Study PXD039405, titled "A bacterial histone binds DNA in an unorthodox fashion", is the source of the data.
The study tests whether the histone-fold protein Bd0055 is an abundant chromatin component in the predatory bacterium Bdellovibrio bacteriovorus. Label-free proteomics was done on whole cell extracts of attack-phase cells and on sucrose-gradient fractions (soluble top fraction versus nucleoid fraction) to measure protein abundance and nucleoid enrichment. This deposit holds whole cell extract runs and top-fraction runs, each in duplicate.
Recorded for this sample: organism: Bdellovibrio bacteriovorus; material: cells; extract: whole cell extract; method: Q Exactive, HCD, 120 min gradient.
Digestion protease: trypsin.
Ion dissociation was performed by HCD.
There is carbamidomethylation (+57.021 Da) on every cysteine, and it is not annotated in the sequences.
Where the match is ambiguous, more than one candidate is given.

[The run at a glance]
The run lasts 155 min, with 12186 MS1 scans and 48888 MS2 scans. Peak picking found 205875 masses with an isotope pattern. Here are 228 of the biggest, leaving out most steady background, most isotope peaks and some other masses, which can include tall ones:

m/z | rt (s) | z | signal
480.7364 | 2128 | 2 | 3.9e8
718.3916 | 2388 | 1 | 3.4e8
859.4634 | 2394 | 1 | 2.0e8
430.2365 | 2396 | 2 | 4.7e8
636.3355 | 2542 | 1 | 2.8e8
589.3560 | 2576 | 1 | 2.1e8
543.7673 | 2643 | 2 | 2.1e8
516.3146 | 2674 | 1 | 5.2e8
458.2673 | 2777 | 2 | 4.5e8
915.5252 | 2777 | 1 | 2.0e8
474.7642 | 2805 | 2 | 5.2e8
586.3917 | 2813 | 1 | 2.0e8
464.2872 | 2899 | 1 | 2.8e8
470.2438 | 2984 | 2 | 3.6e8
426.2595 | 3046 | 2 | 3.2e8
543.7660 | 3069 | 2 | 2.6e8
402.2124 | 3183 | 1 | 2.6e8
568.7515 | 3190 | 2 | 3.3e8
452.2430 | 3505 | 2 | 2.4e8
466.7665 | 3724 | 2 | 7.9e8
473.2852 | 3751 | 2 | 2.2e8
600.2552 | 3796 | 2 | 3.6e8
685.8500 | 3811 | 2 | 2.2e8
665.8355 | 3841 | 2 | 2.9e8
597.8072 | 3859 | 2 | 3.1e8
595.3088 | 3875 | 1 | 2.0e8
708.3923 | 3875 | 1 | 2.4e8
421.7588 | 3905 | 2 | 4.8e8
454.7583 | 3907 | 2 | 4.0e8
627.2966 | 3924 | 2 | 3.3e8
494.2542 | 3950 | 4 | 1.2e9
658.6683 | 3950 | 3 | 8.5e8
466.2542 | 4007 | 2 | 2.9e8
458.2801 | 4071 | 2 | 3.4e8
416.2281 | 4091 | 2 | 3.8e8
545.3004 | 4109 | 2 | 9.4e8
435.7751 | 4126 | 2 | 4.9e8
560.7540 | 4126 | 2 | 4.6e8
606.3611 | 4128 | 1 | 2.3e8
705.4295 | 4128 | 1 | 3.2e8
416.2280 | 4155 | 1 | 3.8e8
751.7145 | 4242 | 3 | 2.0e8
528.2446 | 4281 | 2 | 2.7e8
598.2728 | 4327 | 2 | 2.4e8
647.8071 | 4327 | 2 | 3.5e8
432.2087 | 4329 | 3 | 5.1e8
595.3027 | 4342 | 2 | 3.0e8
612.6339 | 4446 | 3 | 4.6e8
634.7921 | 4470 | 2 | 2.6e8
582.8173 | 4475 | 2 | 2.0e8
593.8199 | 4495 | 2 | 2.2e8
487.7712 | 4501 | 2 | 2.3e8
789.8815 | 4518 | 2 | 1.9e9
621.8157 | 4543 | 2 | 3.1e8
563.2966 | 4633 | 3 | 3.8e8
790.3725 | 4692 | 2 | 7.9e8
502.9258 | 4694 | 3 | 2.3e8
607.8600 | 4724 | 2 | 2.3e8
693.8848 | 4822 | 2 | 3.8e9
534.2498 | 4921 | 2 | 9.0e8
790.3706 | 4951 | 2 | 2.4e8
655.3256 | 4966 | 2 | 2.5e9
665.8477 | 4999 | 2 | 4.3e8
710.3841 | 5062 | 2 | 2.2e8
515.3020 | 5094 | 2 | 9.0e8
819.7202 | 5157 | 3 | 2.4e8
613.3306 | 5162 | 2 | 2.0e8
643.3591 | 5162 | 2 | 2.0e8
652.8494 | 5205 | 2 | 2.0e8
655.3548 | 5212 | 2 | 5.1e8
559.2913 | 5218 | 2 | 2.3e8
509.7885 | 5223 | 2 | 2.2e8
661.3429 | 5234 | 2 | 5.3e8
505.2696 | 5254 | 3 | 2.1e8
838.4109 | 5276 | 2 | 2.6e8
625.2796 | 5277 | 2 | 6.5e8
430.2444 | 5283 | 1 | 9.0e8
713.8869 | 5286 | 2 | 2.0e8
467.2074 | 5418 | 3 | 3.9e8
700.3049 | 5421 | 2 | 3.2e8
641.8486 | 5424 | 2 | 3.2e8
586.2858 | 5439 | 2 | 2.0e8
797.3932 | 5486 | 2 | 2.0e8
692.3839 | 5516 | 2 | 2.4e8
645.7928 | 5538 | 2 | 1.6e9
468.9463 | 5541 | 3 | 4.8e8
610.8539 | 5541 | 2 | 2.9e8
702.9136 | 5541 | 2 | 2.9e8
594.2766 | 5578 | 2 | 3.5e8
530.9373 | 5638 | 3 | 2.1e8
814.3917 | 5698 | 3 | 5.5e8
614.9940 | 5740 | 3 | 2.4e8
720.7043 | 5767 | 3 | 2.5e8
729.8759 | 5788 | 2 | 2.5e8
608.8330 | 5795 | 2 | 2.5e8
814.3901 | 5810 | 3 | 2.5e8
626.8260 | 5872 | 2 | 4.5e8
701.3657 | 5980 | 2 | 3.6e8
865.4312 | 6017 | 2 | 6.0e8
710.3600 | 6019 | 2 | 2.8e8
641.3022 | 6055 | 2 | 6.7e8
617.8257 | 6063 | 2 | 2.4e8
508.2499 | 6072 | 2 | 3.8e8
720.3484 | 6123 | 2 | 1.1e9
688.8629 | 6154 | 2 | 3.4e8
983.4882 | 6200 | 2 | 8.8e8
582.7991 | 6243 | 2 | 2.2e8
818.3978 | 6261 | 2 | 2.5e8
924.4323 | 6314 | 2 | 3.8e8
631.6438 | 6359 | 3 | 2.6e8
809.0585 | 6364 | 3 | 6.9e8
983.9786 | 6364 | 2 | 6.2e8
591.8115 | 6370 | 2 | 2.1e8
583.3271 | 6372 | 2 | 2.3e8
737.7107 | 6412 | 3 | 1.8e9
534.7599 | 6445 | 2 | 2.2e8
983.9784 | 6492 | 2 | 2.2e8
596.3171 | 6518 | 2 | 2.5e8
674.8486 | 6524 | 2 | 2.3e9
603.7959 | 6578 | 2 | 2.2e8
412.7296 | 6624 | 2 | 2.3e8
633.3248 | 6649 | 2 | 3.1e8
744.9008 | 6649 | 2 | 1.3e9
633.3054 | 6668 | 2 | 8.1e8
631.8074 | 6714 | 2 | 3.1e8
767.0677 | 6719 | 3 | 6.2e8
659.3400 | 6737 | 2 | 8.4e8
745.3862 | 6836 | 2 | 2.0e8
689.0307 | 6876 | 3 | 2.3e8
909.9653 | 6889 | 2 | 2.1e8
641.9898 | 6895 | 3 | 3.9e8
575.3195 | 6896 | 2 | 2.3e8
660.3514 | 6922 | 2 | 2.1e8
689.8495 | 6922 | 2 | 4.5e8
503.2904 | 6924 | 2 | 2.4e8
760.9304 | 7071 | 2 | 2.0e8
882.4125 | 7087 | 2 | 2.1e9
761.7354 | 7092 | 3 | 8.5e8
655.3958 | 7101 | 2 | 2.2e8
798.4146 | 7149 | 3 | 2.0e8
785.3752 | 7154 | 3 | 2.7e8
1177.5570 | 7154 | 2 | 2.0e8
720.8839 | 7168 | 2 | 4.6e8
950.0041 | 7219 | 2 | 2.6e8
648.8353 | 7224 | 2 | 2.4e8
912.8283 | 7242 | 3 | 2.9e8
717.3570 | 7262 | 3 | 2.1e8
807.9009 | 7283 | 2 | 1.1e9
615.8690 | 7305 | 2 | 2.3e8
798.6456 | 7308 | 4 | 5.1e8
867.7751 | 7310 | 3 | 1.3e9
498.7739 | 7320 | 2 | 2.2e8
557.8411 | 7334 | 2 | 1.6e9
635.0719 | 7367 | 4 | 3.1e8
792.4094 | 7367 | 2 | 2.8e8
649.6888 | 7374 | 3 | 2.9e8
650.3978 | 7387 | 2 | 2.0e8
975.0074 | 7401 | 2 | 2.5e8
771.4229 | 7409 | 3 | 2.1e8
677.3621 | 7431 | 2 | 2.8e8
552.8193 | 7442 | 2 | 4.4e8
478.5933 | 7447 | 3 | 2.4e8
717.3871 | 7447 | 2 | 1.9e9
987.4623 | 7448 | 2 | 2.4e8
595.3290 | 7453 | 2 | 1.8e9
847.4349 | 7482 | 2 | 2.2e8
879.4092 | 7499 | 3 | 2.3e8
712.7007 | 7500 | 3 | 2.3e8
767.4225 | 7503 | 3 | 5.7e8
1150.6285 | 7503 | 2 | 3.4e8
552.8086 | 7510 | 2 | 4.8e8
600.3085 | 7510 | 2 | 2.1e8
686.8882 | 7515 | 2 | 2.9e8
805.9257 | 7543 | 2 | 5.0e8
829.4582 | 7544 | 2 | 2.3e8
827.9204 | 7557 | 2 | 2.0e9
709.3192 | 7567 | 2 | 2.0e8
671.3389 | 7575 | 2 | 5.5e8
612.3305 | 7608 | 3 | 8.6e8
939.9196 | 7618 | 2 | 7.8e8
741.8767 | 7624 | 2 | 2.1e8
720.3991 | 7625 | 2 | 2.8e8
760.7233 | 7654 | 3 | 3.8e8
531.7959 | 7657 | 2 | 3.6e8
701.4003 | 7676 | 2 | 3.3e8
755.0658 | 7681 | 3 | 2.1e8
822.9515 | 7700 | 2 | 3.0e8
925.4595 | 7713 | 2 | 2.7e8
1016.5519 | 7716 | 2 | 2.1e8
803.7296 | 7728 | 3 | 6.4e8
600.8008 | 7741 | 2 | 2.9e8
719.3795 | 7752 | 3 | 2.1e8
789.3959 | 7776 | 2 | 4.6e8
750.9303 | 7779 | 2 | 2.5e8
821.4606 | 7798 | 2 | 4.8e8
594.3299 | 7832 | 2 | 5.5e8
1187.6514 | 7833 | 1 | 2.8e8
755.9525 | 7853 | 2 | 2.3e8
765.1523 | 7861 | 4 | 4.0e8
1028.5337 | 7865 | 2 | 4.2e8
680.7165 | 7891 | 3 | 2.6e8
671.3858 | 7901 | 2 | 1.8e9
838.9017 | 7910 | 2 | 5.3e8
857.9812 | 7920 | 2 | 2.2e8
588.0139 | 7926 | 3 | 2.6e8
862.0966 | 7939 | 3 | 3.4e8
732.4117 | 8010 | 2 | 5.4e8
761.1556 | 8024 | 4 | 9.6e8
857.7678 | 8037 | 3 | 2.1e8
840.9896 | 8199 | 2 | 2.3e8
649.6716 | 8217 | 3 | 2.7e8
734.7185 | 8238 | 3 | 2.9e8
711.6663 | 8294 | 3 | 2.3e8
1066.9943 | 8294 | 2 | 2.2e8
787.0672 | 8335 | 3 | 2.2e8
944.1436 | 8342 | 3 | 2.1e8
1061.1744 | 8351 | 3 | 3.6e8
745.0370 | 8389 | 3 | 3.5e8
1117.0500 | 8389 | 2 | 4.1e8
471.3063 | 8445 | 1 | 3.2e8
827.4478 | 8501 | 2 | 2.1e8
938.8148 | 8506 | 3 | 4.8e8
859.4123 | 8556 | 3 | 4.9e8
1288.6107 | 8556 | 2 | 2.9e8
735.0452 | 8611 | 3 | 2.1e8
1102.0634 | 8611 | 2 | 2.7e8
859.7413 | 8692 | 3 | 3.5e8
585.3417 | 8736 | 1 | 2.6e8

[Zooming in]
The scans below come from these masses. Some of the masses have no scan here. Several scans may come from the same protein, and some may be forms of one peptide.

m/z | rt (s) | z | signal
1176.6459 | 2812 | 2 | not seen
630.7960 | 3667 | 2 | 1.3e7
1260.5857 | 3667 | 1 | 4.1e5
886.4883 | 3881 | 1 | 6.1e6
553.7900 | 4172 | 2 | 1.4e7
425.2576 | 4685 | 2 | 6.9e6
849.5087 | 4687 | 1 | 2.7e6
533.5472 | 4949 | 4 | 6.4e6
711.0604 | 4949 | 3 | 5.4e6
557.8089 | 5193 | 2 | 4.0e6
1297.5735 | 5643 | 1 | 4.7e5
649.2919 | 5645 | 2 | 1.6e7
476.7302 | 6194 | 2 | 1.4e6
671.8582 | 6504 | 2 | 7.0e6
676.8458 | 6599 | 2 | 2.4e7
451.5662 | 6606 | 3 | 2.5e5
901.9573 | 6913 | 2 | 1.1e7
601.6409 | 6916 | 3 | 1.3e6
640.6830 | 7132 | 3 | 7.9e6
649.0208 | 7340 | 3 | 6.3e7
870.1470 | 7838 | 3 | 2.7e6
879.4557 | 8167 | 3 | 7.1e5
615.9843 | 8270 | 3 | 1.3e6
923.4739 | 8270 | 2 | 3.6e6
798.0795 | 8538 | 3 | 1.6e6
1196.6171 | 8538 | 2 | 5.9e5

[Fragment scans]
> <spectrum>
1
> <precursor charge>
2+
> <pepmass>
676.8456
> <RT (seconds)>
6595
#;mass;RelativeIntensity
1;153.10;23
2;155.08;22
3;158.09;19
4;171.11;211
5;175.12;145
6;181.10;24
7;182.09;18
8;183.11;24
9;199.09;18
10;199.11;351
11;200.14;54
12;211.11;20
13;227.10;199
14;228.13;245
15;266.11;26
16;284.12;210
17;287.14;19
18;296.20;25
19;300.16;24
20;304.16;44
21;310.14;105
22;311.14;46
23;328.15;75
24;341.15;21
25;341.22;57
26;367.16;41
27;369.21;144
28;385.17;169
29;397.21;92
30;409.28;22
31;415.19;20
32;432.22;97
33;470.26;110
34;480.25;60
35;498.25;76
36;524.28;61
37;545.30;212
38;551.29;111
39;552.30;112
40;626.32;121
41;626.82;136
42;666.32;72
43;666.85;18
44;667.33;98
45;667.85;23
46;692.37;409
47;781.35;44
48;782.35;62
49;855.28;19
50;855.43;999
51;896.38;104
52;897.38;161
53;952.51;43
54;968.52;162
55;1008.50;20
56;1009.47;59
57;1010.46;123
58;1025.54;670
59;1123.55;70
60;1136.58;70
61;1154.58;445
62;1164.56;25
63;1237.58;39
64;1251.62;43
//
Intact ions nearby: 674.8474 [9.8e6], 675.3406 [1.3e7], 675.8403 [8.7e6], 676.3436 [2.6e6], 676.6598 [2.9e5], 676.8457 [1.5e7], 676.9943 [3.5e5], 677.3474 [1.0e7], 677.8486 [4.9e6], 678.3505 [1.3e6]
Assignment: TPEGIYFLQER, 0.99
Protein: Uncharacterized conserved (Bd1075, Q6MNZ7)
Matched peaks: 158.09 (y1-NH3) | 171.11 (a2) | 175.12 (y1) | 181.10 (b2-H2O) | 199.11 (b2) | 227.10 (internal PE) | 266.11 (internal PEG-H2O) | 284.12 (internal PEG) | 287.14 (y2-NH3) | 300.16 (a3) | 304.16 (y2) | 310.14 (b3-H2O) | 311.14 (internal YF) | 328.15 (b3) | 367.16 (b4-H2O) | 385.17 (b4) | 397.21 (internal PEGI) | 415.19 (y3-NH3) | 432.22 (y3) | 470.26 (a5) | 480.25 (b5-H2O) | 498.25 (b5) | 545.30 (y4) | 626.32 (y10++) | 626.82 (y10++ isotope) | 667.85 (prec-H2O++) | 692.37 (y5) | 855.43 (y6) | 968.52 (y7) | 1025.54 (y8) | 1136.58 (y9-H2O) | 1154.58 (y9)

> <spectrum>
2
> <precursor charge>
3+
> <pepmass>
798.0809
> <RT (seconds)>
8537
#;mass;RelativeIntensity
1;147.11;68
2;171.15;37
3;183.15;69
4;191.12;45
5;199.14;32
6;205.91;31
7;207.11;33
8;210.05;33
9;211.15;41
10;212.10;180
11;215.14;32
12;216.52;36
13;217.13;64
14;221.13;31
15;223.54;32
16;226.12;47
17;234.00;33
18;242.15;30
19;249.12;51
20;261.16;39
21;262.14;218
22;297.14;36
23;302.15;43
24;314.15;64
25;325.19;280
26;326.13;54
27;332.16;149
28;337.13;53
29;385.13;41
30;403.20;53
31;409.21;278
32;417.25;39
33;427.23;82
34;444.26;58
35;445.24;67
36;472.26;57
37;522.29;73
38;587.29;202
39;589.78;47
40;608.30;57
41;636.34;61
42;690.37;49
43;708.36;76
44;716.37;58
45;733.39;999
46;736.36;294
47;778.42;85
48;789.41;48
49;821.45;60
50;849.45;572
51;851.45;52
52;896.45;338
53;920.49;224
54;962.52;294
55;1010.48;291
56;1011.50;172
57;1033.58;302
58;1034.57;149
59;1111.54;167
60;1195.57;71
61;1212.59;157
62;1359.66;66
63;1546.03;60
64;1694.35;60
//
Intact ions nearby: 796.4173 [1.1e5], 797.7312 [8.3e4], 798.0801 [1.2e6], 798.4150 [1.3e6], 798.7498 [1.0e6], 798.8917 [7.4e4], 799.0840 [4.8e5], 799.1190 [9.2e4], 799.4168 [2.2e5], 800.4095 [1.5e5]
Assignment: IPFSLYGALAFTTNYPNLFDK, 0.99
Protein: Uncharacterized conserved (Bd1075, Q6MNZ7)
Matched peaks: 147.11 (y1) | 183.15 (a2) | 211.15 (b2) | 212.10 (internal PN) | 221.13 (internal FT-CO) | 249.12 (internal FT) | 261.16 (internal LF) | 262.14 (y2) | 314.15 (internal PFS-H2O) | 325.19 (internal PNL) | 332.16 (internal PFS) | 409.21 (y3) | 417.25 (a4) | 427.23 (b4-H2O) | 445.24 (b4) | 472.26 (internal PNLF) | 522.29 (y4) | 587.29 (internal PNLFD) | 608.30 (internal PFSLY) | 636.34 (y5) | 733.39 (y6) | 778.42 (b7) | 821.45 (a8) | 849.45 (b8) | 896.45 (y7) | 962.52 (b9) | 1010.48 (y8) | 1033.58 (b10) | 1111.54 (y9) | 1195.57 (y10-NH3) | 1212.59 (y10) | 1359.66 (y11)

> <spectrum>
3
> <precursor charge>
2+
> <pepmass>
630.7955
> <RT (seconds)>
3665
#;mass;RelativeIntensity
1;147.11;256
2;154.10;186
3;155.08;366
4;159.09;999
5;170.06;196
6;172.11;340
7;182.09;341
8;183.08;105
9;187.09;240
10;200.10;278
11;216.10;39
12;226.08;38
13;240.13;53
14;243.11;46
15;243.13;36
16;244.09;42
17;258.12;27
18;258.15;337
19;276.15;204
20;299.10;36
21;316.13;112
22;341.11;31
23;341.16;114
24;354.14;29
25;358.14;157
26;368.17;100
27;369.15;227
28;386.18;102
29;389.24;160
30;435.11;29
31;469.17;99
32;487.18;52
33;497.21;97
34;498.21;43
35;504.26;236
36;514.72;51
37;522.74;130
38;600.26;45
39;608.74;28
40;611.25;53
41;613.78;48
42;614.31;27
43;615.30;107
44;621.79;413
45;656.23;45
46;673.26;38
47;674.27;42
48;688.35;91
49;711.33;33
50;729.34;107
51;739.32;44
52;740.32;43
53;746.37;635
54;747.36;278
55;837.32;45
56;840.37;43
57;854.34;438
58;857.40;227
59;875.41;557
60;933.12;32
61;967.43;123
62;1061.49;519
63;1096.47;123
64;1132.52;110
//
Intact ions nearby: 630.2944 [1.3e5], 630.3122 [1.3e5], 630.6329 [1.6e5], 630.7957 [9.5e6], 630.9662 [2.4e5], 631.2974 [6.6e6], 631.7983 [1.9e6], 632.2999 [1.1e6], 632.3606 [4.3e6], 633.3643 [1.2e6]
Assignment: QAWENQDIEK, 0.99
Protein: Uncharacterized conserved (Bd1075, Q6MNZ7)
Matched peaks: 147.11 (y1) | 159.09 (imm. W) | 172.11 (a2) | 182.09 (b2-H2O) | 183.08 (b2-NH3) | 200.10 (b2) | 226.08 (internal EN-H2O) | 243.11 (internal NQ) | 243.13 (internal IE) | 244.09 (internal EN) | 258.12 (internal AW) | 258.15 (y2-H2O) | 276.15 (y2) | 316.13 (internal WE) | 358.14 (internal NQD) | 368.17 (b3-H2O) | 369.15 (b3-NH3) | 386.18 (b3) | 389.24 (y3) | 487.18 (internal ENQD) | 497.21 (b4-H2O) | 504.26 (y4) | 522.74 (y8-NH3++) | 611.25 (b5-H2O) | 614.31 (y5-H2O) | 615.30 (y5-NH3) | 621.79 (prec-H2O++) | 729.34 (y6-NH3) | 739.32 (b6-H2O) | 746.37 (y6) | 854.34 (b7-H2O) | 857.40 (y7-H2O) | 875.41 (y7) | 967.43 (b8-H2O) | 1061.49 (y8) | 1096.47 (b9-H2O) | 1132.52 (y9)

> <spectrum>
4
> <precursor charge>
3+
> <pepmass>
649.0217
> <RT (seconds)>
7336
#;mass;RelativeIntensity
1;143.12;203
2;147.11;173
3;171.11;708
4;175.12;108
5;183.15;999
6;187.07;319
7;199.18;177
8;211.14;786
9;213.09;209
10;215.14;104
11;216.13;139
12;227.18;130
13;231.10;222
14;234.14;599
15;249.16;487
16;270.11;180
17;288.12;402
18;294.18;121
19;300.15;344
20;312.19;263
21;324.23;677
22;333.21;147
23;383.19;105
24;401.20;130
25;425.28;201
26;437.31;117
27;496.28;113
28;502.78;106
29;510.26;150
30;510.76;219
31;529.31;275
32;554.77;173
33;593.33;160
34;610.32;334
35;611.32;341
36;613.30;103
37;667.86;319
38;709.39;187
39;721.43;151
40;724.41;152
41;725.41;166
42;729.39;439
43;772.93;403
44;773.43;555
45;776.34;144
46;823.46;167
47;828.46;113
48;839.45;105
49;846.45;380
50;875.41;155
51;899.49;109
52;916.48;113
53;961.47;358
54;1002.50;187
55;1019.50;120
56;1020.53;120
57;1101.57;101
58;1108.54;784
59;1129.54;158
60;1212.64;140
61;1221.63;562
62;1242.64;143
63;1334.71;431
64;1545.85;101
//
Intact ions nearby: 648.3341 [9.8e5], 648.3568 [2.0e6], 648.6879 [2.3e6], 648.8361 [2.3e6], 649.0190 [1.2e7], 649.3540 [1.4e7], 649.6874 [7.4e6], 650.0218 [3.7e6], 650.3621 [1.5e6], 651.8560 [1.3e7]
Assignment: LGETPILIFDHVNYVSK, 0.99
Protein: Uncharacterized conserved (Bd1075, Q6MNZ7)
Matched peaks: 143.12 (a2) | 147.11 (y1) | 171.11 (b2) | 183.15 (internal PI-CO) | 187.07 (internal GE) | 199.18 (internal IL-CO) | 211.14 (internal PI) | 213.09 (internal ET-H2O) | 216.13 (y2-H2O) | 227.18 (internal IL) | 231.10 (internal ET) | 234.14 (y2) | 270.11 (internal GET-H2O) | 288.12 (internal GET) | 294.18 (internal TPI-H2O) | 300.15 (b3) | 312.19 (internal TPI) | 324.23 (internal PIL) | 333.21 (y3) | 383.19 (b4-H2O) | 401.20 (b4) | 425.28 (internal TPIL) | 437.31 (internal PILI) | 496.28 (y4) | 554.77 (y9++) | 593.33 (b6-H2O) | 610.32 (y5) | 611.32 (y10++) | 667.86 (y11++) | 709.39 (y6) | 772.93 (y13++) | 773.43 (y13++ isotope) | 823.46 (y14++) | 846.45 (y7) | 916.48 (y16++) | 961.47 (y8) | 1108.54 (y9) | 1221.63 (y10) | 1334.71 (y11)

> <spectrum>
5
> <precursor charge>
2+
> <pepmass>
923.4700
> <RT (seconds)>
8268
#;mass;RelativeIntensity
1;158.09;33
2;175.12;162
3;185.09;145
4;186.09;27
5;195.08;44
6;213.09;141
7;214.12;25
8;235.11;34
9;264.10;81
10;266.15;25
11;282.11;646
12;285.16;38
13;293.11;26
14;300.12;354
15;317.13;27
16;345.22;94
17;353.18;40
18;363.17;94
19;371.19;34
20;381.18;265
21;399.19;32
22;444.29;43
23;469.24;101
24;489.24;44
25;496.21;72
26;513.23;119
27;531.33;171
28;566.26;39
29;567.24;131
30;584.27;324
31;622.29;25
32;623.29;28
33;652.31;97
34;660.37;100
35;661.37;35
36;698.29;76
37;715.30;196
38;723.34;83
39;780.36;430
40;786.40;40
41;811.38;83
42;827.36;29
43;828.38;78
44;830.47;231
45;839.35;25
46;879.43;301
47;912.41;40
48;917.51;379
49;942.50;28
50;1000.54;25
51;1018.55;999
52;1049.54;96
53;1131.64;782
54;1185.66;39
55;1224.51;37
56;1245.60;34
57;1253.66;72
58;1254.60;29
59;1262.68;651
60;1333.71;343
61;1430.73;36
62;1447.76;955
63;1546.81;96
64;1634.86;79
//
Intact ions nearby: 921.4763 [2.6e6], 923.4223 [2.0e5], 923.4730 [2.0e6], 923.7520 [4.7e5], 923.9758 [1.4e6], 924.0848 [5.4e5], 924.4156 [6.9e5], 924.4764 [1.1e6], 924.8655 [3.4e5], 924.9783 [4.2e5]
Assignment: DPSVNAMITSGLESVGIR, 0.99
Protein: Threonylcarbamoyl-AMP synthase (Bd0344, Q6MQW0)
Matched peaks: 158.09 (y1-NH3) | 175.12 (y1) | 185.09 (a2) | 186.09 (internal NA) | 195.08 (b2-H2O) | 213.09 (b2) | 214.12 (internal VN) | 282.11 (b3-H2O) | 285.16 (internal VNA) | 300.12 (b3) | 317.13 (internal NAM) | 345.22 (y3) | 371.19 (a4) | 381.18 (b4-H2O) | 399.19 (b4) | 444.29 (y4) | 469.24 (internal PSVNA) | 496.21 (b5-NH3) | 513.23 (b5) | 531.33 (y5) | 566.26 (b6-H2O) | 567.24 (b6-NH3) | 584.27 (b6) | 660.37 (y6) | 715.30 (b7) | 830.47 (y8) | 912.41 (b9-NH3) | 917.51 (y9) | 1000.54 (y10-H2O) | 1018.55 (y10) | 1131.64 (y11) | 1262.68 (y12) | 1333.71 (y13) | 1430.73 (y14-NH3) | 1447.76 (y14) | 1546.81 (y15)

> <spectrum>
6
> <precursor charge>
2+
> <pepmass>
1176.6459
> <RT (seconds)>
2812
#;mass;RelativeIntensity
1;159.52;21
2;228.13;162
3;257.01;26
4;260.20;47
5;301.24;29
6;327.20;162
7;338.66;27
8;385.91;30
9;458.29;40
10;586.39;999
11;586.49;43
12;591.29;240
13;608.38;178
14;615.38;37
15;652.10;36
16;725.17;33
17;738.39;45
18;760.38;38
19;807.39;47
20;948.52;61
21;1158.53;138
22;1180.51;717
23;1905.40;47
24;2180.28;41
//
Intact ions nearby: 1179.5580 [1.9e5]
Assignment: none found

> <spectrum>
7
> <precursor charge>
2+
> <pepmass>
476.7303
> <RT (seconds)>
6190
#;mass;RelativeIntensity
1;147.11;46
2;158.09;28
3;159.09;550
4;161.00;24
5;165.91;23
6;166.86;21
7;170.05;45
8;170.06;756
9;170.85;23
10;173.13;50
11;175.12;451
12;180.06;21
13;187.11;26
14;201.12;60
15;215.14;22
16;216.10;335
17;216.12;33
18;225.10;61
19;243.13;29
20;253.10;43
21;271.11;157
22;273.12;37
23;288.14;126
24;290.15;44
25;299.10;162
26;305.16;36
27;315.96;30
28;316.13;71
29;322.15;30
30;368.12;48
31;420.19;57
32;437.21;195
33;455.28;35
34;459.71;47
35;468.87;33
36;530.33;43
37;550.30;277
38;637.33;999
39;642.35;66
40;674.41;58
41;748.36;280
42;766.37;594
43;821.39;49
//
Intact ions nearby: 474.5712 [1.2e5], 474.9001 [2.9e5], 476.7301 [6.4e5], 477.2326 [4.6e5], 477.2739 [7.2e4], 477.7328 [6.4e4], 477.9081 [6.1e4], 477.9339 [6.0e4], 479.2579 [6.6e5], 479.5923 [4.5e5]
Assignment: WESLFDR, 0.99
Protein: Threonylcarbamoyl-AMP synthase (Bd0344, Q6MQW0)
Matched peaks: 158.09 (y1-NH3) | 159.09 (imm. W) | 173.13 (internal SL-CO) | 175.12 (y1) | 201.12 (internal SL) | 273.12 (y2-NH3) | 288.14 (a2) | 290.15 (y2) | 316.13 (b2) | 420.19 (y3-NH3) | 437.21 (y3) | 550.30 (y4) | 637.33 (y5) | 748.36 (y6-H2O) | 766.37 (y6)

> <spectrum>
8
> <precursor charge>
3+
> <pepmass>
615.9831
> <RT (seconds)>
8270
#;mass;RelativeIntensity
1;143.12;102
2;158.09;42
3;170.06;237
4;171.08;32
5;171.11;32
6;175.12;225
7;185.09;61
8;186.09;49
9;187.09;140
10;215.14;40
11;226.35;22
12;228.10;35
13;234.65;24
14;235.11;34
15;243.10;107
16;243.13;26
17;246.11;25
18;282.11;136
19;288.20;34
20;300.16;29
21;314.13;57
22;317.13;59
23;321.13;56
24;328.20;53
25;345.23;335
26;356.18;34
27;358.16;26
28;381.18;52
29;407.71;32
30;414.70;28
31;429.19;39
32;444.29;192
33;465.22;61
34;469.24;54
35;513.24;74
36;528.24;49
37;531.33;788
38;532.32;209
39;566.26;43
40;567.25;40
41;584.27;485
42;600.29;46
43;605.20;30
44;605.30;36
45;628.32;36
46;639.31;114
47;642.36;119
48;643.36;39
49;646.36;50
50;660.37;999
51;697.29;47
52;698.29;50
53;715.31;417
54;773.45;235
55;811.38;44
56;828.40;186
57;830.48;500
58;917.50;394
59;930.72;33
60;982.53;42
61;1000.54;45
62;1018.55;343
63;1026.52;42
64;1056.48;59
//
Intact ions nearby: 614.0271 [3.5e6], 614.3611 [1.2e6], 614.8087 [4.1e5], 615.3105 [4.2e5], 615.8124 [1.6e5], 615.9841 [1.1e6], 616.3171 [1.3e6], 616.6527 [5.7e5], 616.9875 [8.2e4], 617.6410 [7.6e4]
Same neutral mass as scan 5, at another charge and at about the same time. Recurring here: that scan's y1, y3, y4, y5, y6, y8, y9 and y10.
Assignment: DPSVNAMITSGLESVGIR, 0.99
Protein: Threonylcarbamoyl-AMP synthase (Bd0344, Q6MQW0)
Matched peaks: 143.12 (internal GL-CO) | 158.09 (y1-NH3) | 171.11 (internal GL) | 175.12 (y1) | 185.09 (a2) | 186.09 (internal NA) | 215.14 (internal IT) | 228.10 (internal TSG-H2O) | 243.13 (internal LE) | 246.11 (internal TSG) | 282.11 (b3-H2O) | 288.20 (y2) | 300.16 (internal GLE) | 317.13 (internal NAM) | 328.20 (y3-NH3) | 345.23 (y3) | 381.18 (b4-H2O) | 444.29 (y4) | 469.24 (internal PSVNA) | 531.33 (y5) | 566.26 (b6-H2O) | 567.25 (b6-NH3) | 584.27 (b6) | 642.36 (y6-H2O) | 660.37 (y6) | 697.29 (b7-H2O) | 715.31 (b7) | 773.45 (y7) | 811.38 (b8-NH3) | 828.40 (b8) | 830.48 (y8) | 917.50 (y9) | 1000.54 (y10-H2O) | 1018.55 (y10) | 1056.48 (b11-NH3)

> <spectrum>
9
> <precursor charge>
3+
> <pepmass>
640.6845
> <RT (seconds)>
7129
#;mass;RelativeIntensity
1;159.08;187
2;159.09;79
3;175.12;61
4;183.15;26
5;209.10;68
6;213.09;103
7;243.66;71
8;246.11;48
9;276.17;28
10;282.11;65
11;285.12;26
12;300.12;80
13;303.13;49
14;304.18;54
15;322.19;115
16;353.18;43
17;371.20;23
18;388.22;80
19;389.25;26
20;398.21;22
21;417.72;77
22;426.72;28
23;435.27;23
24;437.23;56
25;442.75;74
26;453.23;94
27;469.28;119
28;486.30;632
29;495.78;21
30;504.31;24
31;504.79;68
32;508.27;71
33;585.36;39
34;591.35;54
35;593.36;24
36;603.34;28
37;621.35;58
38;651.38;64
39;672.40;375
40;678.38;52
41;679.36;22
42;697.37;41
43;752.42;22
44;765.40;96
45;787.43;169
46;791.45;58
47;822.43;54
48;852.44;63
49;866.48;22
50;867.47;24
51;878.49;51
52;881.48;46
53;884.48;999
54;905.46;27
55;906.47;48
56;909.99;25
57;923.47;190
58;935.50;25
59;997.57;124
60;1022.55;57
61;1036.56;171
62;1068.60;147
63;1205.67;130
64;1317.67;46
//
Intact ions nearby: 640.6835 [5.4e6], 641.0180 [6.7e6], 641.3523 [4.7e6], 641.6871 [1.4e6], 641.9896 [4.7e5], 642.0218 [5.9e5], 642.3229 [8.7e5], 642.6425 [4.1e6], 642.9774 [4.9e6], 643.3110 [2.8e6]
Assignment: TGSGIWLHAIPDSVPLTR, 0.99
Protein: Uncharacterized conserved (Bd1075, Q6MNZ7)
Matched peaks: 159.08 (b2) | 159.09 (imm. W) | 175.12 (y1) | 209.10 (internal HA) | 213.09 (internal PD) | 243.66 (y4++) | 246.11 (b3) | 276.17 (y2) | 282.11 (internal PDS-H2O) | 285.12 (b4-H2O) | 300.12 (internal PDS) | 303.13 (b4) | 322.19 (internal LHA) | 389.25 (y3) | 398.21 (b5-H2O) | 417.72 (b8-H2O++) | 426.72 (b8++) | 435.27 (internal LHAI) | 437.23 (internal WLH) | 442.75 (y8++) | 453.23 (b9-H2O++) | 469.28 (y4-NH3) | 486.30 (y4) | 508.27 (internal WLHA) | 585.36 (y5) | 603.34 (y11++) | 672.40 (y6) | 697.37 (b7-H2O) | 787.43 (y7) | 852.44 (b8) | 866.48 (y8-H2O) | 881.48 (y16++) | 884.48 (y8) | 905.46 (b9-H2O) | 909.99 (y17++) | 923.47 (b9) | 997.57 (y9) | 1036.56 (b10) | 1068.60 (y10) | 1205.67 (y11) | 1317.67 (b13-H2O)

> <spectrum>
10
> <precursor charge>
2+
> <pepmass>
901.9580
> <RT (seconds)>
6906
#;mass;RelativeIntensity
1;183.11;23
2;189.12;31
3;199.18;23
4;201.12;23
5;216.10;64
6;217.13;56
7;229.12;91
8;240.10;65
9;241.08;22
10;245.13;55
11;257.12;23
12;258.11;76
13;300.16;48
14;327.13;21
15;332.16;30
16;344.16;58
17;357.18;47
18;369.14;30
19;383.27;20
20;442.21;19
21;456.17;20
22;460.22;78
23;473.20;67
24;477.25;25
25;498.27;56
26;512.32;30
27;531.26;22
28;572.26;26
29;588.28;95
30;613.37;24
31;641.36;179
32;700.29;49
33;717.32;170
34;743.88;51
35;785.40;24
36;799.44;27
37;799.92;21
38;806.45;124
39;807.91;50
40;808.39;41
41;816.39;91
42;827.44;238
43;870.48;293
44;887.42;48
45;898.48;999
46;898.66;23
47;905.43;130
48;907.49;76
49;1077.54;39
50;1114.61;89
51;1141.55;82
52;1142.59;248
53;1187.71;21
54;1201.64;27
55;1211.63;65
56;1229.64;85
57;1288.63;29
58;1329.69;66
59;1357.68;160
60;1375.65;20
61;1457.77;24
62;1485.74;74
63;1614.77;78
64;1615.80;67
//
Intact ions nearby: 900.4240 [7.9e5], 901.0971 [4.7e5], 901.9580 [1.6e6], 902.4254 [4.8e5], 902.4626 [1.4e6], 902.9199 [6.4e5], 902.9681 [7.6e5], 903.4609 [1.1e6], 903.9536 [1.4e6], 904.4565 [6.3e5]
Assignment: IIREEWAPFSQQEVA, 0.99
Protein: Uncharacterized conserved (Bd1075, Q6MNZ7)
Matched peaks: 189.12 (y2) | 199.18 (a2) | 201.12 (internal EV-CO) | 216.10 (internal SQ) | 217.13 (internal PF-CO) | 229.12 (internal EV) | 240.10 (internal QE-H2O) | 245.13 (internal PF) | 257.12 (internal QQ) | 258.11 (internal QE) | 300.16 (y3-H2O) | 332.16 (internal PFS) | 344.16 (internal SQQ) | 357.18 (internal QEV) | 383.27 (b3) | 460.22 (internal PFSQ) | 473.20 (internal SQQE) | 498.27 (b8++) | 512.32 (b4) | 588.28 (internal PFSQQ) | 613.37 (a5) | 641.36 (b5) | 717.32 (internal PFSQQE) | 799.44 (a6) | 807.91 (b13++) | 808.39 (y7) | 827.44 (b6) | 870.48 (a7) | 887.42 (y8-H2O) | 898.48 (b7) | 905.43 (y8) | 1114.61 (a9) | 1142.59 (b9) | 1201.64 (a10) | 1211.63 (b10-H2O) | 1229.64 (b10) | 1329.69 (a11) | 1357.68 (b11) | 1485.74 (b12) | 1614.77 (b13)

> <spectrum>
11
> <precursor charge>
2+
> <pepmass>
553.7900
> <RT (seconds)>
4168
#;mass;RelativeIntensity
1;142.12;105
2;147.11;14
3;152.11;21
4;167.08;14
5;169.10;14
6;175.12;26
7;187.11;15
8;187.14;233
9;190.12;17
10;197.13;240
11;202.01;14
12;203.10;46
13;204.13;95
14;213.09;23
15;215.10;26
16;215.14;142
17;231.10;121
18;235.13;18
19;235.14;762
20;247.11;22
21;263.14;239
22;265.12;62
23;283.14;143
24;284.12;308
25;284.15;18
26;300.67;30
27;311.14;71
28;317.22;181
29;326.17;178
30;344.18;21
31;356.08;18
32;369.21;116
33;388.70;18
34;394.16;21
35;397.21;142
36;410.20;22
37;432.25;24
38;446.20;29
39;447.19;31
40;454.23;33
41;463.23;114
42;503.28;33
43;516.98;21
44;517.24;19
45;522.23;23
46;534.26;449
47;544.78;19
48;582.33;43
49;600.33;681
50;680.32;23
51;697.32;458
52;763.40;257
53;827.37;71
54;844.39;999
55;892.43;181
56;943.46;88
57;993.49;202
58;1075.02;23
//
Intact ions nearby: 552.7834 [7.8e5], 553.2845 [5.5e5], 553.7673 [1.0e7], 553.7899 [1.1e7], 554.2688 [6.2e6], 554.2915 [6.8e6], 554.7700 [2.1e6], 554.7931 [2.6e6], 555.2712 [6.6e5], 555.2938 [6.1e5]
Assignment: ITEYPADIGK, 0.99
Protein: Uncharacterized conserved (Bd1075, Q6MNZ7)
Matched peaks: 147.11 (y1) | 187.11 (y2-NH3) | 187.14 (a2) | 197.13 (b2-H2O) | 204.13 (y2) | 215.14 (b2) | 284.12 (internal PAD) | 300.67 (y6++) | 317.22 (y3) | 326.17 (b3-H2O) | 344.18 (b3) | 397.21 (internal PADI) | 432.25 (y4) | 454.23 (internal PADIG) | 503.28 (y5) | 544.78 (prec-H2O++) | 582.33 (y6-H2O) | 600.33 (y6) | 763.40 (y7) | 892.43 (y8) | 993.49 (y9)
Probable co-eluting peptide: YVFYANSSR [z=2] - 175.12 (y1) | 263.14 (b2) | 463.23 (y4) | 534.26 (y5) | 697.32 (y6) | 844.39 (y7) | 943.46 (y8)

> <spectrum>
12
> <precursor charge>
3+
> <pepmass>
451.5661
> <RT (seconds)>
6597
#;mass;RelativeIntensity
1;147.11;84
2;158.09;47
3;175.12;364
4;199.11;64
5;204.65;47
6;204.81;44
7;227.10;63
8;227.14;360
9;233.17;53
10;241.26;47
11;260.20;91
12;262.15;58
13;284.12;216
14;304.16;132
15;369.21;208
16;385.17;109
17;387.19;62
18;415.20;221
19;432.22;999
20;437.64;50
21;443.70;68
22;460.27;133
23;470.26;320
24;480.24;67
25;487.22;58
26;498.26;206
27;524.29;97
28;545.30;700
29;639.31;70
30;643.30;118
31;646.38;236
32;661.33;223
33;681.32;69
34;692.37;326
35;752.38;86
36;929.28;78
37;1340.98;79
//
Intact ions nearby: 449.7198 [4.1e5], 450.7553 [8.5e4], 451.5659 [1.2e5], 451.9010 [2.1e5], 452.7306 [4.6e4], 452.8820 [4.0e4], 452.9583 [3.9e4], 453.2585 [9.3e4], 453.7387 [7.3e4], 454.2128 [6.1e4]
Same neutral mass as scan 1, at another charge and at about the same time. Shared peaks include that scan's b2, b4, b5, y1, y2, y3, y4 and y5.
Assignment: TPEGIYFLQER, 0.99
Protein: Uncharacterized conserved (Bd1075, Q6MNZ7)
Matched peaks: 158.09 (y1-NH3) | 175.12 (y1) | 199.11 (b2) | 227.10 (internal PE) | 284.12 (internal PEG) | 304.16 (y2) | 385.17 (b4) | 415.20 (y3-NH3) | 432.22 (y3) | 470.26 (a5) | 480.24 (b5-H2O) | 498.26 (b5) | 545.30 (y4) | 643.30 (b6-H2O) | 661.33 (b6) | 692.37 (y5)

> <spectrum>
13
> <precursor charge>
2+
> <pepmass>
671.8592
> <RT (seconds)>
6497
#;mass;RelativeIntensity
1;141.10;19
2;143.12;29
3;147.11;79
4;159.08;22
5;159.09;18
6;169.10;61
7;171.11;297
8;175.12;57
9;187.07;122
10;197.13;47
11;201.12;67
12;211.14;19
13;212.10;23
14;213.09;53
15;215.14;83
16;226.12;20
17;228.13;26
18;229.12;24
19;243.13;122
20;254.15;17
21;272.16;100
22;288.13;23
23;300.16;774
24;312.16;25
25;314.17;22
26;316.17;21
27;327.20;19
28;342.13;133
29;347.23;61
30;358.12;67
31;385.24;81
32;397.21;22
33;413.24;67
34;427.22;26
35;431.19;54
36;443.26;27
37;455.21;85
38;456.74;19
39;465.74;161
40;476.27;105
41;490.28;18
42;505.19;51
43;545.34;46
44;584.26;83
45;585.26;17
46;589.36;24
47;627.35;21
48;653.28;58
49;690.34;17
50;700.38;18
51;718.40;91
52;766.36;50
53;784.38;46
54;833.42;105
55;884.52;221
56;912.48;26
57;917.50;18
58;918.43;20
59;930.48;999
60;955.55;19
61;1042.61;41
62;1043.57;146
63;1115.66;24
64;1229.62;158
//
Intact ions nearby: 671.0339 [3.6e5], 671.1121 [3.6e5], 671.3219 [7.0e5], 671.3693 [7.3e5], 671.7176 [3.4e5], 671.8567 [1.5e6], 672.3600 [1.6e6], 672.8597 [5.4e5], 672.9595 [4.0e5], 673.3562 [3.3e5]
Assignment: IGELPDEIESIK, 0.99
Protein: Threonylcarbamoyl-AMP synthase (Bd0344, Q6MQW0)
Matched peaks: 143.12 (a2) | 147.11 (y1) | 159.08 (internal GE-CO) | 171.11 (b2) | 187.07 (internal GE) | 201.12 (internal SI) | 211.14 (internal LP) | 213.09 (internal PD) | 215.14 (internal EL-CO) | 243.13 (internal EL) | 272.16 (a3) | 300.16 (b3) | 342.13 (internal PDE) | 347.23 (y3) | 385.24 (a4) | 397.21 (internal GELP) | 413.24 (b4) | 455.21 (internal ELPD) | 456.74 (y8-H2O++) | 465.74 (y8++) | 476.27 (y4) | 589.36 (y5) | 700.38 (y6-H2O) | 718.40 (y6) | 833.42 (y7) | 930.48 (y8) | 1043.57 (y9) | 1229.62 (y11)

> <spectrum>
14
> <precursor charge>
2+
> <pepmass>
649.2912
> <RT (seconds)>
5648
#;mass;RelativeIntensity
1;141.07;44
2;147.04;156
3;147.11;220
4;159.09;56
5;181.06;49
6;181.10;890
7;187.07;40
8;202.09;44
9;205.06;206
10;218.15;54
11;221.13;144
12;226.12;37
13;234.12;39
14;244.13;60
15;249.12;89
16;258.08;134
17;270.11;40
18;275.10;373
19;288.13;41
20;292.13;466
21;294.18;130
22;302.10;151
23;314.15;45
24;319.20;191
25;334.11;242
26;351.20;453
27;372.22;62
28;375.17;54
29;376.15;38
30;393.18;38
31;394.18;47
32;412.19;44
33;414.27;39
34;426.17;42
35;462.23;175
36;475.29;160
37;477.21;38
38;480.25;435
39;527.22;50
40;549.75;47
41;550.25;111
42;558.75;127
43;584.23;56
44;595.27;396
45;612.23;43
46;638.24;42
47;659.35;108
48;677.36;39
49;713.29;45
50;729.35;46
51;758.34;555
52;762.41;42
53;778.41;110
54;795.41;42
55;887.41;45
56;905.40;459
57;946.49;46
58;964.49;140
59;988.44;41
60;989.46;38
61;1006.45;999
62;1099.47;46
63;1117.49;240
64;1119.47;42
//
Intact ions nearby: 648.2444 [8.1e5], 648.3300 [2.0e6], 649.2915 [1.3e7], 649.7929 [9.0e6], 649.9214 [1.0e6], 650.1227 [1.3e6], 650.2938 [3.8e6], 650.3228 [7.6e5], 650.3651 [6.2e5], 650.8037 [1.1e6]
Assignment: YQTFYDEGFK, 0.99
Protein: Uncharacterized conserved (Bd1075, Q6MNZ7)
Matched peaks: 147.11 (y1) | 187.07 (internal EG) | 221.13 (internal TF-CO) | 249.12 (internal TF) | 275.10 (b2-NH3) | 292.13 (b2) | 294.18 (y2) | 302.10 (internal DEG) | 351.20 (y3) | 375.17 (b3-H2O) | 376.15 (b3-NH3) | 393.18 (b3) | 394.18 (internal TFY-H2O) | 412.19 (internal TFY) | 426.17 (internal FYD) | 462.23 (y4-H2O) | 480.25 (y4) | 527.22 (internal TFYD) | 558.75 (y9-H2O++) | 595.27 (y5) | 758.34 (y6) | 905.40 (y7) | 988.44 (y8-H2O) | 1006.45 (y8) | 1117.49 (y9-NH3)

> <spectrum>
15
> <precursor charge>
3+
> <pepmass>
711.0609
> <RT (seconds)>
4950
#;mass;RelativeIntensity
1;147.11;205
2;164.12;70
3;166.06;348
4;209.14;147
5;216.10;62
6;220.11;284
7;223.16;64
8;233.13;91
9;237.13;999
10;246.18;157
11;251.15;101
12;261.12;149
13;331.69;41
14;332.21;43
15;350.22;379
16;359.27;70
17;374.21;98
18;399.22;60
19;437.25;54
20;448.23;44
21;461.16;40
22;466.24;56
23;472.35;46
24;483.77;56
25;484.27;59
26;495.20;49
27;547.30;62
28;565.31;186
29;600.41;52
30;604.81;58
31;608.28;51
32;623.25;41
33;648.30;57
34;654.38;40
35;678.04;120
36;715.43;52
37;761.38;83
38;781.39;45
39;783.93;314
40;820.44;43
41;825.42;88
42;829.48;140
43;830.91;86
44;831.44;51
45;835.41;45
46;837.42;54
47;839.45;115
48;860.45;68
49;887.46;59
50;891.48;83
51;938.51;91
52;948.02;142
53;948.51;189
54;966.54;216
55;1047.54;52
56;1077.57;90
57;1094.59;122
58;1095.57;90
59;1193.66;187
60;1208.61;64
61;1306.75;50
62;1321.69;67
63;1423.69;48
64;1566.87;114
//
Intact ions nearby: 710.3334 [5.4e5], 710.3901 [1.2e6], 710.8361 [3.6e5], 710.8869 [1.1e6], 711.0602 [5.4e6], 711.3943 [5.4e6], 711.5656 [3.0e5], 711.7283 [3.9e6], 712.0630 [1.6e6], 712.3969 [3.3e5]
Assignment: VHLSQPYIVQHNDQLLVK, 0.99
Protein: Uncharacterized conserved (Bd1075, Q6MNZ7)
Matched peaks: 147.11 (y1) | 209.14 (a2) | 216.10 (internal SQ) | 223.16 (internal HL-CO) | 233.13 (internal PY-CO) | 237.13 (b2) | 246.18 (y2) | 251.15 (internal HL) | 261.12 (internal PY) | 331.69 (b6++) | 332.21 (b3-H2O) | 350.22 (b3) | 359.27 (y3) | 374.21 (internal PYI) | 437.25 (b4) | 466.24 (internal HLSQ) | 472.35 (y4) | 483.77 (y8++) | 484.27 (y8++ isotope) | 495.20 (internal QHND) | 547.30 (b5-H2O) | 565.31 (b5) | 600.41 (y5) | 678.04 (y17+++) | 715.43 (y6) | 783.93 (y13++) | 825.42 (b7) | 829.48 (y7) | 839.45 (y14-NH3++) | 891.48 (y15++) | 938.51 (b8) | 948.02 (y16++) | 966.54 (y8) | 1077.57 (y9-NH3) | 1094.59 (y9) | 1193.66 (y10) | 1306.75 (y11) | 1566.87 (y13)

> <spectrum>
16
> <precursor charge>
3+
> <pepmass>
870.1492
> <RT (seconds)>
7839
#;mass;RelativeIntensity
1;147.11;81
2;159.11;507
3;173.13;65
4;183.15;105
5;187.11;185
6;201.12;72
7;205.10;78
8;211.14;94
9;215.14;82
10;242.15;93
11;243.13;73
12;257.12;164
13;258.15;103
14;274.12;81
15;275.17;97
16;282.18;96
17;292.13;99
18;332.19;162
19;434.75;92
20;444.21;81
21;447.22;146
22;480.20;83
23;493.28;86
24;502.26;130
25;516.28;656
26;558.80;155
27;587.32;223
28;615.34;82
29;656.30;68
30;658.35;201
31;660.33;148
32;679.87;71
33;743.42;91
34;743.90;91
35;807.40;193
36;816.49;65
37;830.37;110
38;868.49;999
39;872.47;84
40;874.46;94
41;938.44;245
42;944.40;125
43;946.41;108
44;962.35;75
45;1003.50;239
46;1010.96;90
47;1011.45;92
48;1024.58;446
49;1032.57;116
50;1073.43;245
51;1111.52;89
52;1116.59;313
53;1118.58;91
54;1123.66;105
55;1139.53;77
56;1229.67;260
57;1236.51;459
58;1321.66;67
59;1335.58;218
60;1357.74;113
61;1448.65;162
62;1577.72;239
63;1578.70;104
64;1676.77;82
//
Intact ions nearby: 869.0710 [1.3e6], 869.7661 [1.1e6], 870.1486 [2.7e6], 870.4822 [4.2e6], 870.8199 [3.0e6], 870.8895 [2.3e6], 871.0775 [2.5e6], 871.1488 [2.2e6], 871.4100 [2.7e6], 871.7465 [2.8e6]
Assignment: MPNHPLALELLQQVGVPLAAPSANK, 0.99
Protein: Threonylcarbamoyl-AMP synthase (Bd0344, Q6MQW0)
Matched peaks: 147.11 (y1) | 183.15 (internal PL-CO) | 211.14 (internal PL) | 215.14 (internal LE-CO) | 242.15 (internal LQ) | 243.13 (internal LE) | 257.12 (internal QQ) | 282.18 (internal PLA) | 332.19 (y3) | 434.75 (y9++) | 480.20 (b4) | 502.26 (b9++) | 516.28 (y5) | 558.80 (b10++) | 587.32 (y6) | 615.34 (b11++) | 658.35 (y7) | 868.49 (y9) | 874.46 (b8) | 1003.50 (b9) | 1024.58 (y11) | 1116.59 (b10) | 1123.66 (y12) | 1229.67 (b11) | 1357.74 (b12)
Probable co-eluting peptide: SVFGSLENTVELVYENSSHEDQK [z=3] - 187.11 (b2) | 275.17 (y2) | 656.30 (y5) | 944.40 (y8) | 1236.51 (y10) | 1335.58 (y11) | 1577.72 (y13) | 1676.77 (y14)

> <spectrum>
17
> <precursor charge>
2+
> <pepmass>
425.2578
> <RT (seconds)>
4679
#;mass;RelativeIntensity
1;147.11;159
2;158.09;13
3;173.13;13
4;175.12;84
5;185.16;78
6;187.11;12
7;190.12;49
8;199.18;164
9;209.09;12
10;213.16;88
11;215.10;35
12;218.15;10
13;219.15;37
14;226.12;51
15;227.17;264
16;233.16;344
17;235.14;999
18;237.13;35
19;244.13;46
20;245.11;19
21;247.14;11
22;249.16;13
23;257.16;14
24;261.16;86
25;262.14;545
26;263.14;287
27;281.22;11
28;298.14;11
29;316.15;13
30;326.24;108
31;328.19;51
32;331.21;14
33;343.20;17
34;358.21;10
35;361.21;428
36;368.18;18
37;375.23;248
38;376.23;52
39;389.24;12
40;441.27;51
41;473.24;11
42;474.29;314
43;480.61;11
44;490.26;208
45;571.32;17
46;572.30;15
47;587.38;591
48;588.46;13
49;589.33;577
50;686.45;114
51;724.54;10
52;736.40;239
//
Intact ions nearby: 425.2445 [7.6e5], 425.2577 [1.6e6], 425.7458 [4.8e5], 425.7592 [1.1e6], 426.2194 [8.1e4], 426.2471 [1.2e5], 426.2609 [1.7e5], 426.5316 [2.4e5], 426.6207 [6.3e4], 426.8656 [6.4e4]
Assignment: YVILVDK, 0.99
Protein: Uncharacterized conserved (Bd1075, Q6MNZ7)
Matched peaks: 147.11 (y1) | 185.16 (internal VI-CO) | 187.11 (internal VD-CO) | 199.18 (internal IL-CO) | 213.16 (internal VI) | 215.10 (internal VD) | 227.17 (internal IL) | 235.14 (a2) | 244.13 (y2-H2O) | 245.11 (y2-NH3) | 262.14 (y2) | 263.14 (b2) | 326.24 (internal VIL) | 328.19 (internal LVD) | 343.20 (y3-H2O) | 358.21 (b3-H2O) | 361.21 (y3) | 441.27 (internal ILVD) | 474.29 (y4) | 587.38 (y5) | 686.45 (y6)
Probable co-eluting peptide: LFVDTVR [z=2] - 175.12 (y1) | 261.16 (b2) | 375.23 (y3) | 490.26 (y4) | 589.33 (y5) | 736.40 (y6)

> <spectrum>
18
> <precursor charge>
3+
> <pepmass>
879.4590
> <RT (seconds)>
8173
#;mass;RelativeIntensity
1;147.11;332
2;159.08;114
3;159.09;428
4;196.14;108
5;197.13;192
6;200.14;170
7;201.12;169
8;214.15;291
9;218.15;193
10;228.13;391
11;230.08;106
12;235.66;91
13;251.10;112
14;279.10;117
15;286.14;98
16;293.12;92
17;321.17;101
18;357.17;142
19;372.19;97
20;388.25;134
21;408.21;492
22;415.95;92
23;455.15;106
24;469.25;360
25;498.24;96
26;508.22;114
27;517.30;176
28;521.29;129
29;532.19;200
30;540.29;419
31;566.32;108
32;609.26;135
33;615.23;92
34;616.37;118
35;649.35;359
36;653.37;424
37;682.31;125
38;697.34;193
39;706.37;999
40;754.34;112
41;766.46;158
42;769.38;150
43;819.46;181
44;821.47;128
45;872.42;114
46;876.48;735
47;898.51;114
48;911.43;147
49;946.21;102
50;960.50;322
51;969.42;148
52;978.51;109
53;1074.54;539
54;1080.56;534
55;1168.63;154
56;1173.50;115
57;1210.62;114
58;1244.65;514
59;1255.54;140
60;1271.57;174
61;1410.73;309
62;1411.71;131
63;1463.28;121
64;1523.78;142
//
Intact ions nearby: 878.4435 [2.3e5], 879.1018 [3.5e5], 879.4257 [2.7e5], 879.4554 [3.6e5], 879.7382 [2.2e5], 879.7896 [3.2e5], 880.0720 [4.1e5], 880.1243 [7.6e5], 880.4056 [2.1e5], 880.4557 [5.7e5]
Assignment: QIDWTAVDALLNECQLIIAHNAK, 0.90
Protein: DNA polymerase III polC-type (polC, Q6ML77)
Matched peaks: 147.11 (y1) | 159.09 (imm. W) | 200.14 (y2-H2O) | 201.12 (y2-NH3) | 214.15 (a2) | 218.15 (y2) | 286.14 (internal AVD) | 357.17 (b3) | 469.25 (y4) | 540.29 (y5) | 653.37 (y6) | 697.34 (b6-H2O) | 766.46 (y7) | 911.43 (b8-H2O) | 1410.73 (y12) | 1523.78 (y13)

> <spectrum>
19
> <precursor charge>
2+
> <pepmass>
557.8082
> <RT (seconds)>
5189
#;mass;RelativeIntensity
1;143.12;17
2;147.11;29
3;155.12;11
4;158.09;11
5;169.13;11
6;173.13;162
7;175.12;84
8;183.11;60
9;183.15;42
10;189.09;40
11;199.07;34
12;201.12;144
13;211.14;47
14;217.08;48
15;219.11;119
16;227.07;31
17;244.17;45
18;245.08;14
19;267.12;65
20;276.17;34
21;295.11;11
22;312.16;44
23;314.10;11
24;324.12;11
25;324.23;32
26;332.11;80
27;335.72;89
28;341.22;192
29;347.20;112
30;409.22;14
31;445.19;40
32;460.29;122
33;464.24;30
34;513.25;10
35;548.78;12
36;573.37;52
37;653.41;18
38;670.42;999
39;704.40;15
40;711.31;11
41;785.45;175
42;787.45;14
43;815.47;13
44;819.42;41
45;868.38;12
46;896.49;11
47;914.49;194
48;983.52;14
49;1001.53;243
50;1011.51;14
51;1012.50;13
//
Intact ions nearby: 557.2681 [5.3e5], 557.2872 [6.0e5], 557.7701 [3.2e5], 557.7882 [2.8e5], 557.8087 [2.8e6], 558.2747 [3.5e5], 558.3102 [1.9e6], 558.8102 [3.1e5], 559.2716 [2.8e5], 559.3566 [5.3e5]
Assignment: LSEDPLLATR, 0.99
Protein: Threonylcarbamoyl-AMP synthase (Bd0344, Q6MQW0)
Matched peaks: 158.09 (y1-NH3) | 173.13 (a2) | 175.12 (y1) | 183.11 (b2-H2O) | 183.15 (internal PL-CO) | 189.09 (internal SE-CO) | 199.07 (internal SE-H2O) | 201.12 (b2) | 211.14 (internal PL) | 217.08 (internal SE) | 227.07 (internal ED-H2O) | 245.08 (internal ED) | 276.17 (y2) | 312.16 (b3-H2O) | 314.10 (internal SED-H2O) | 324.23 (internal PLL) | 332.11 (internal SED) | 335.72 (y6++) | 347.20 (y3) | 445.19 (b4) | 460.29 (y4) | 573.37 (y5) | 653.41 (y6-NH3) | 670.42 (y6) | 785.45 (y7) | 896.49 (y8-H2O) | 914.49 (y8) | 983.52 (y9-H2O) | 1001.53 (y9)

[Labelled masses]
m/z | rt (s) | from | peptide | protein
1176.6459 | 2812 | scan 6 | unknown | -
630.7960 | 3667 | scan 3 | QAWENQDIEK | Uncharacterized conserved (Q6MNZ7)
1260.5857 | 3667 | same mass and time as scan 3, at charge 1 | QAWENQDIEK | Uncharacterized conserved (Q6MNZ7)
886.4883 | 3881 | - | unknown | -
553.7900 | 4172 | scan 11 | ITEYPADIGK | Uncharacterized conserved (Q6MNZ7)
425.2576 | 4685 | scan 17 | YVILVDK | Uncharacterized conserved (Q6MNZ7)
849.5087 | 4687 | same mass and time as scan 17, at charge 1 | YVILVDK | Uncharacterized conserved (Q6MNZ7)
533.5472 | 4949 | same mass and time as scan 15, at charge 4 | VHLSQPYIVQHNDQLLVK | Uncharacterized conserved (Q6MNZ7)
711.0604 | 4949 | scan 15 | VHLSQPYIVQHNDQLLVK | Uncharacterized conserved (Q6MNZ7)
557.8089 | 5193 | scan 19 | LSEDPLLATR | Threonylcarbamoyl-AMP synthase (Q6MQW0)
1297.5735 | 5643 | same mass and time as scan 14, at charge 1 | YQTFYDEGFK | Uncharacterized conserved (Q6MNZ7)
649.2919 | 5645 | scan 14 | YQTFYDEGFK | Uncharacterized conserved (Q6MNZ7)
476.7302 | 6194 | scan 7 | WESLFDR | Threonylcarbamoyl-AMP synthase (Q6MQW0)
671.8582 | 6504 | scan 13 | IGELPDEIESIK | Threonylcarbamoyl-AMP synthase (Q6MQW0)
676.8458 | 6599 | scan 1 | TPEGIYFLQER | Uncharacterized conserved (Q6MNZ7)
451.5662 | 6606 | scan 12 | TPEGIYFLQER | Uncharacterized conserved (Q6MNZ7)
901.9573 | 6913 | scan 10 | IIREEWAPFSQQEVA | Uncharacterized conserved (Q6MNZ7)
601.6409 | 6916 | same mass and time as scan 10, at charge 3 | IIREEWAPFSQQEVA | Uncharacterized conserved (Q6MNZ7)
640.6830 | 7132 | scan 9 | TGSGIWLHAIPDSVPLTR | Uncharacterized conserved (Q6MNZ7)
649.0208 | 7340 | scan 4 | LGETPILIFDHVNYVSK | Uncharacterized conserved (Q6MNZ7)
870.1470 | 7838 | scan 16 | MPNHPLALELLQQVGVPLAAPSANK | Threonylcarbamoyl-AMP synthase (Q6MQW0)
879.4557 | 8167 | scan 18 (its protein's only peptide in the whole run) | QIDWTAVDALLNECQLIIAHNAK | polC (rests on one peptide)
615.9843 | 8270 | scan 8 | DPSVNAMITSGLESVGIR | Threonylcarbamoyl-AMP synthase (Q6MQW0)
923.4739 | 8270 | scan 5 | DPSVNAMITSGLESVGIR | Threonylcarbamoyl-AMP synthase (Q6MQW0)
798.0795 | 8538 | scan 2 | IPFSLYGALAFTTNYPNLFDK | Uncharacterized conserved (Q6MNZ7)
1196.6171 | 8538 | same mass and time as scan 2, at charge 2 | IPFSLYGALAFTTNYPNLFDK | Uncharacterized conserved (Q6MNZ7)

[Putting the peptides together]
- Scans 1, 2, 3, 4, 9, 10, 11, 12, 14, 15 and 17: 10 peptides of Uncharacterized conserved (Bd1075, Q6MNZ7). These scans cover residues 50-56, 74-83, 96-106, 112-132, 137-154, 176-192, 211-230, 255-272 and 301-315 of its 332 residues.
- Scans 5, 7, 8, 13, 16 and 19: 5 peptides of Threonylcarbamoyl-AMP synthase (Bd0344, Q6MQW0). These scans cover residues 96-138, 257-268, 284-293 and 323-329 of its 338 residues.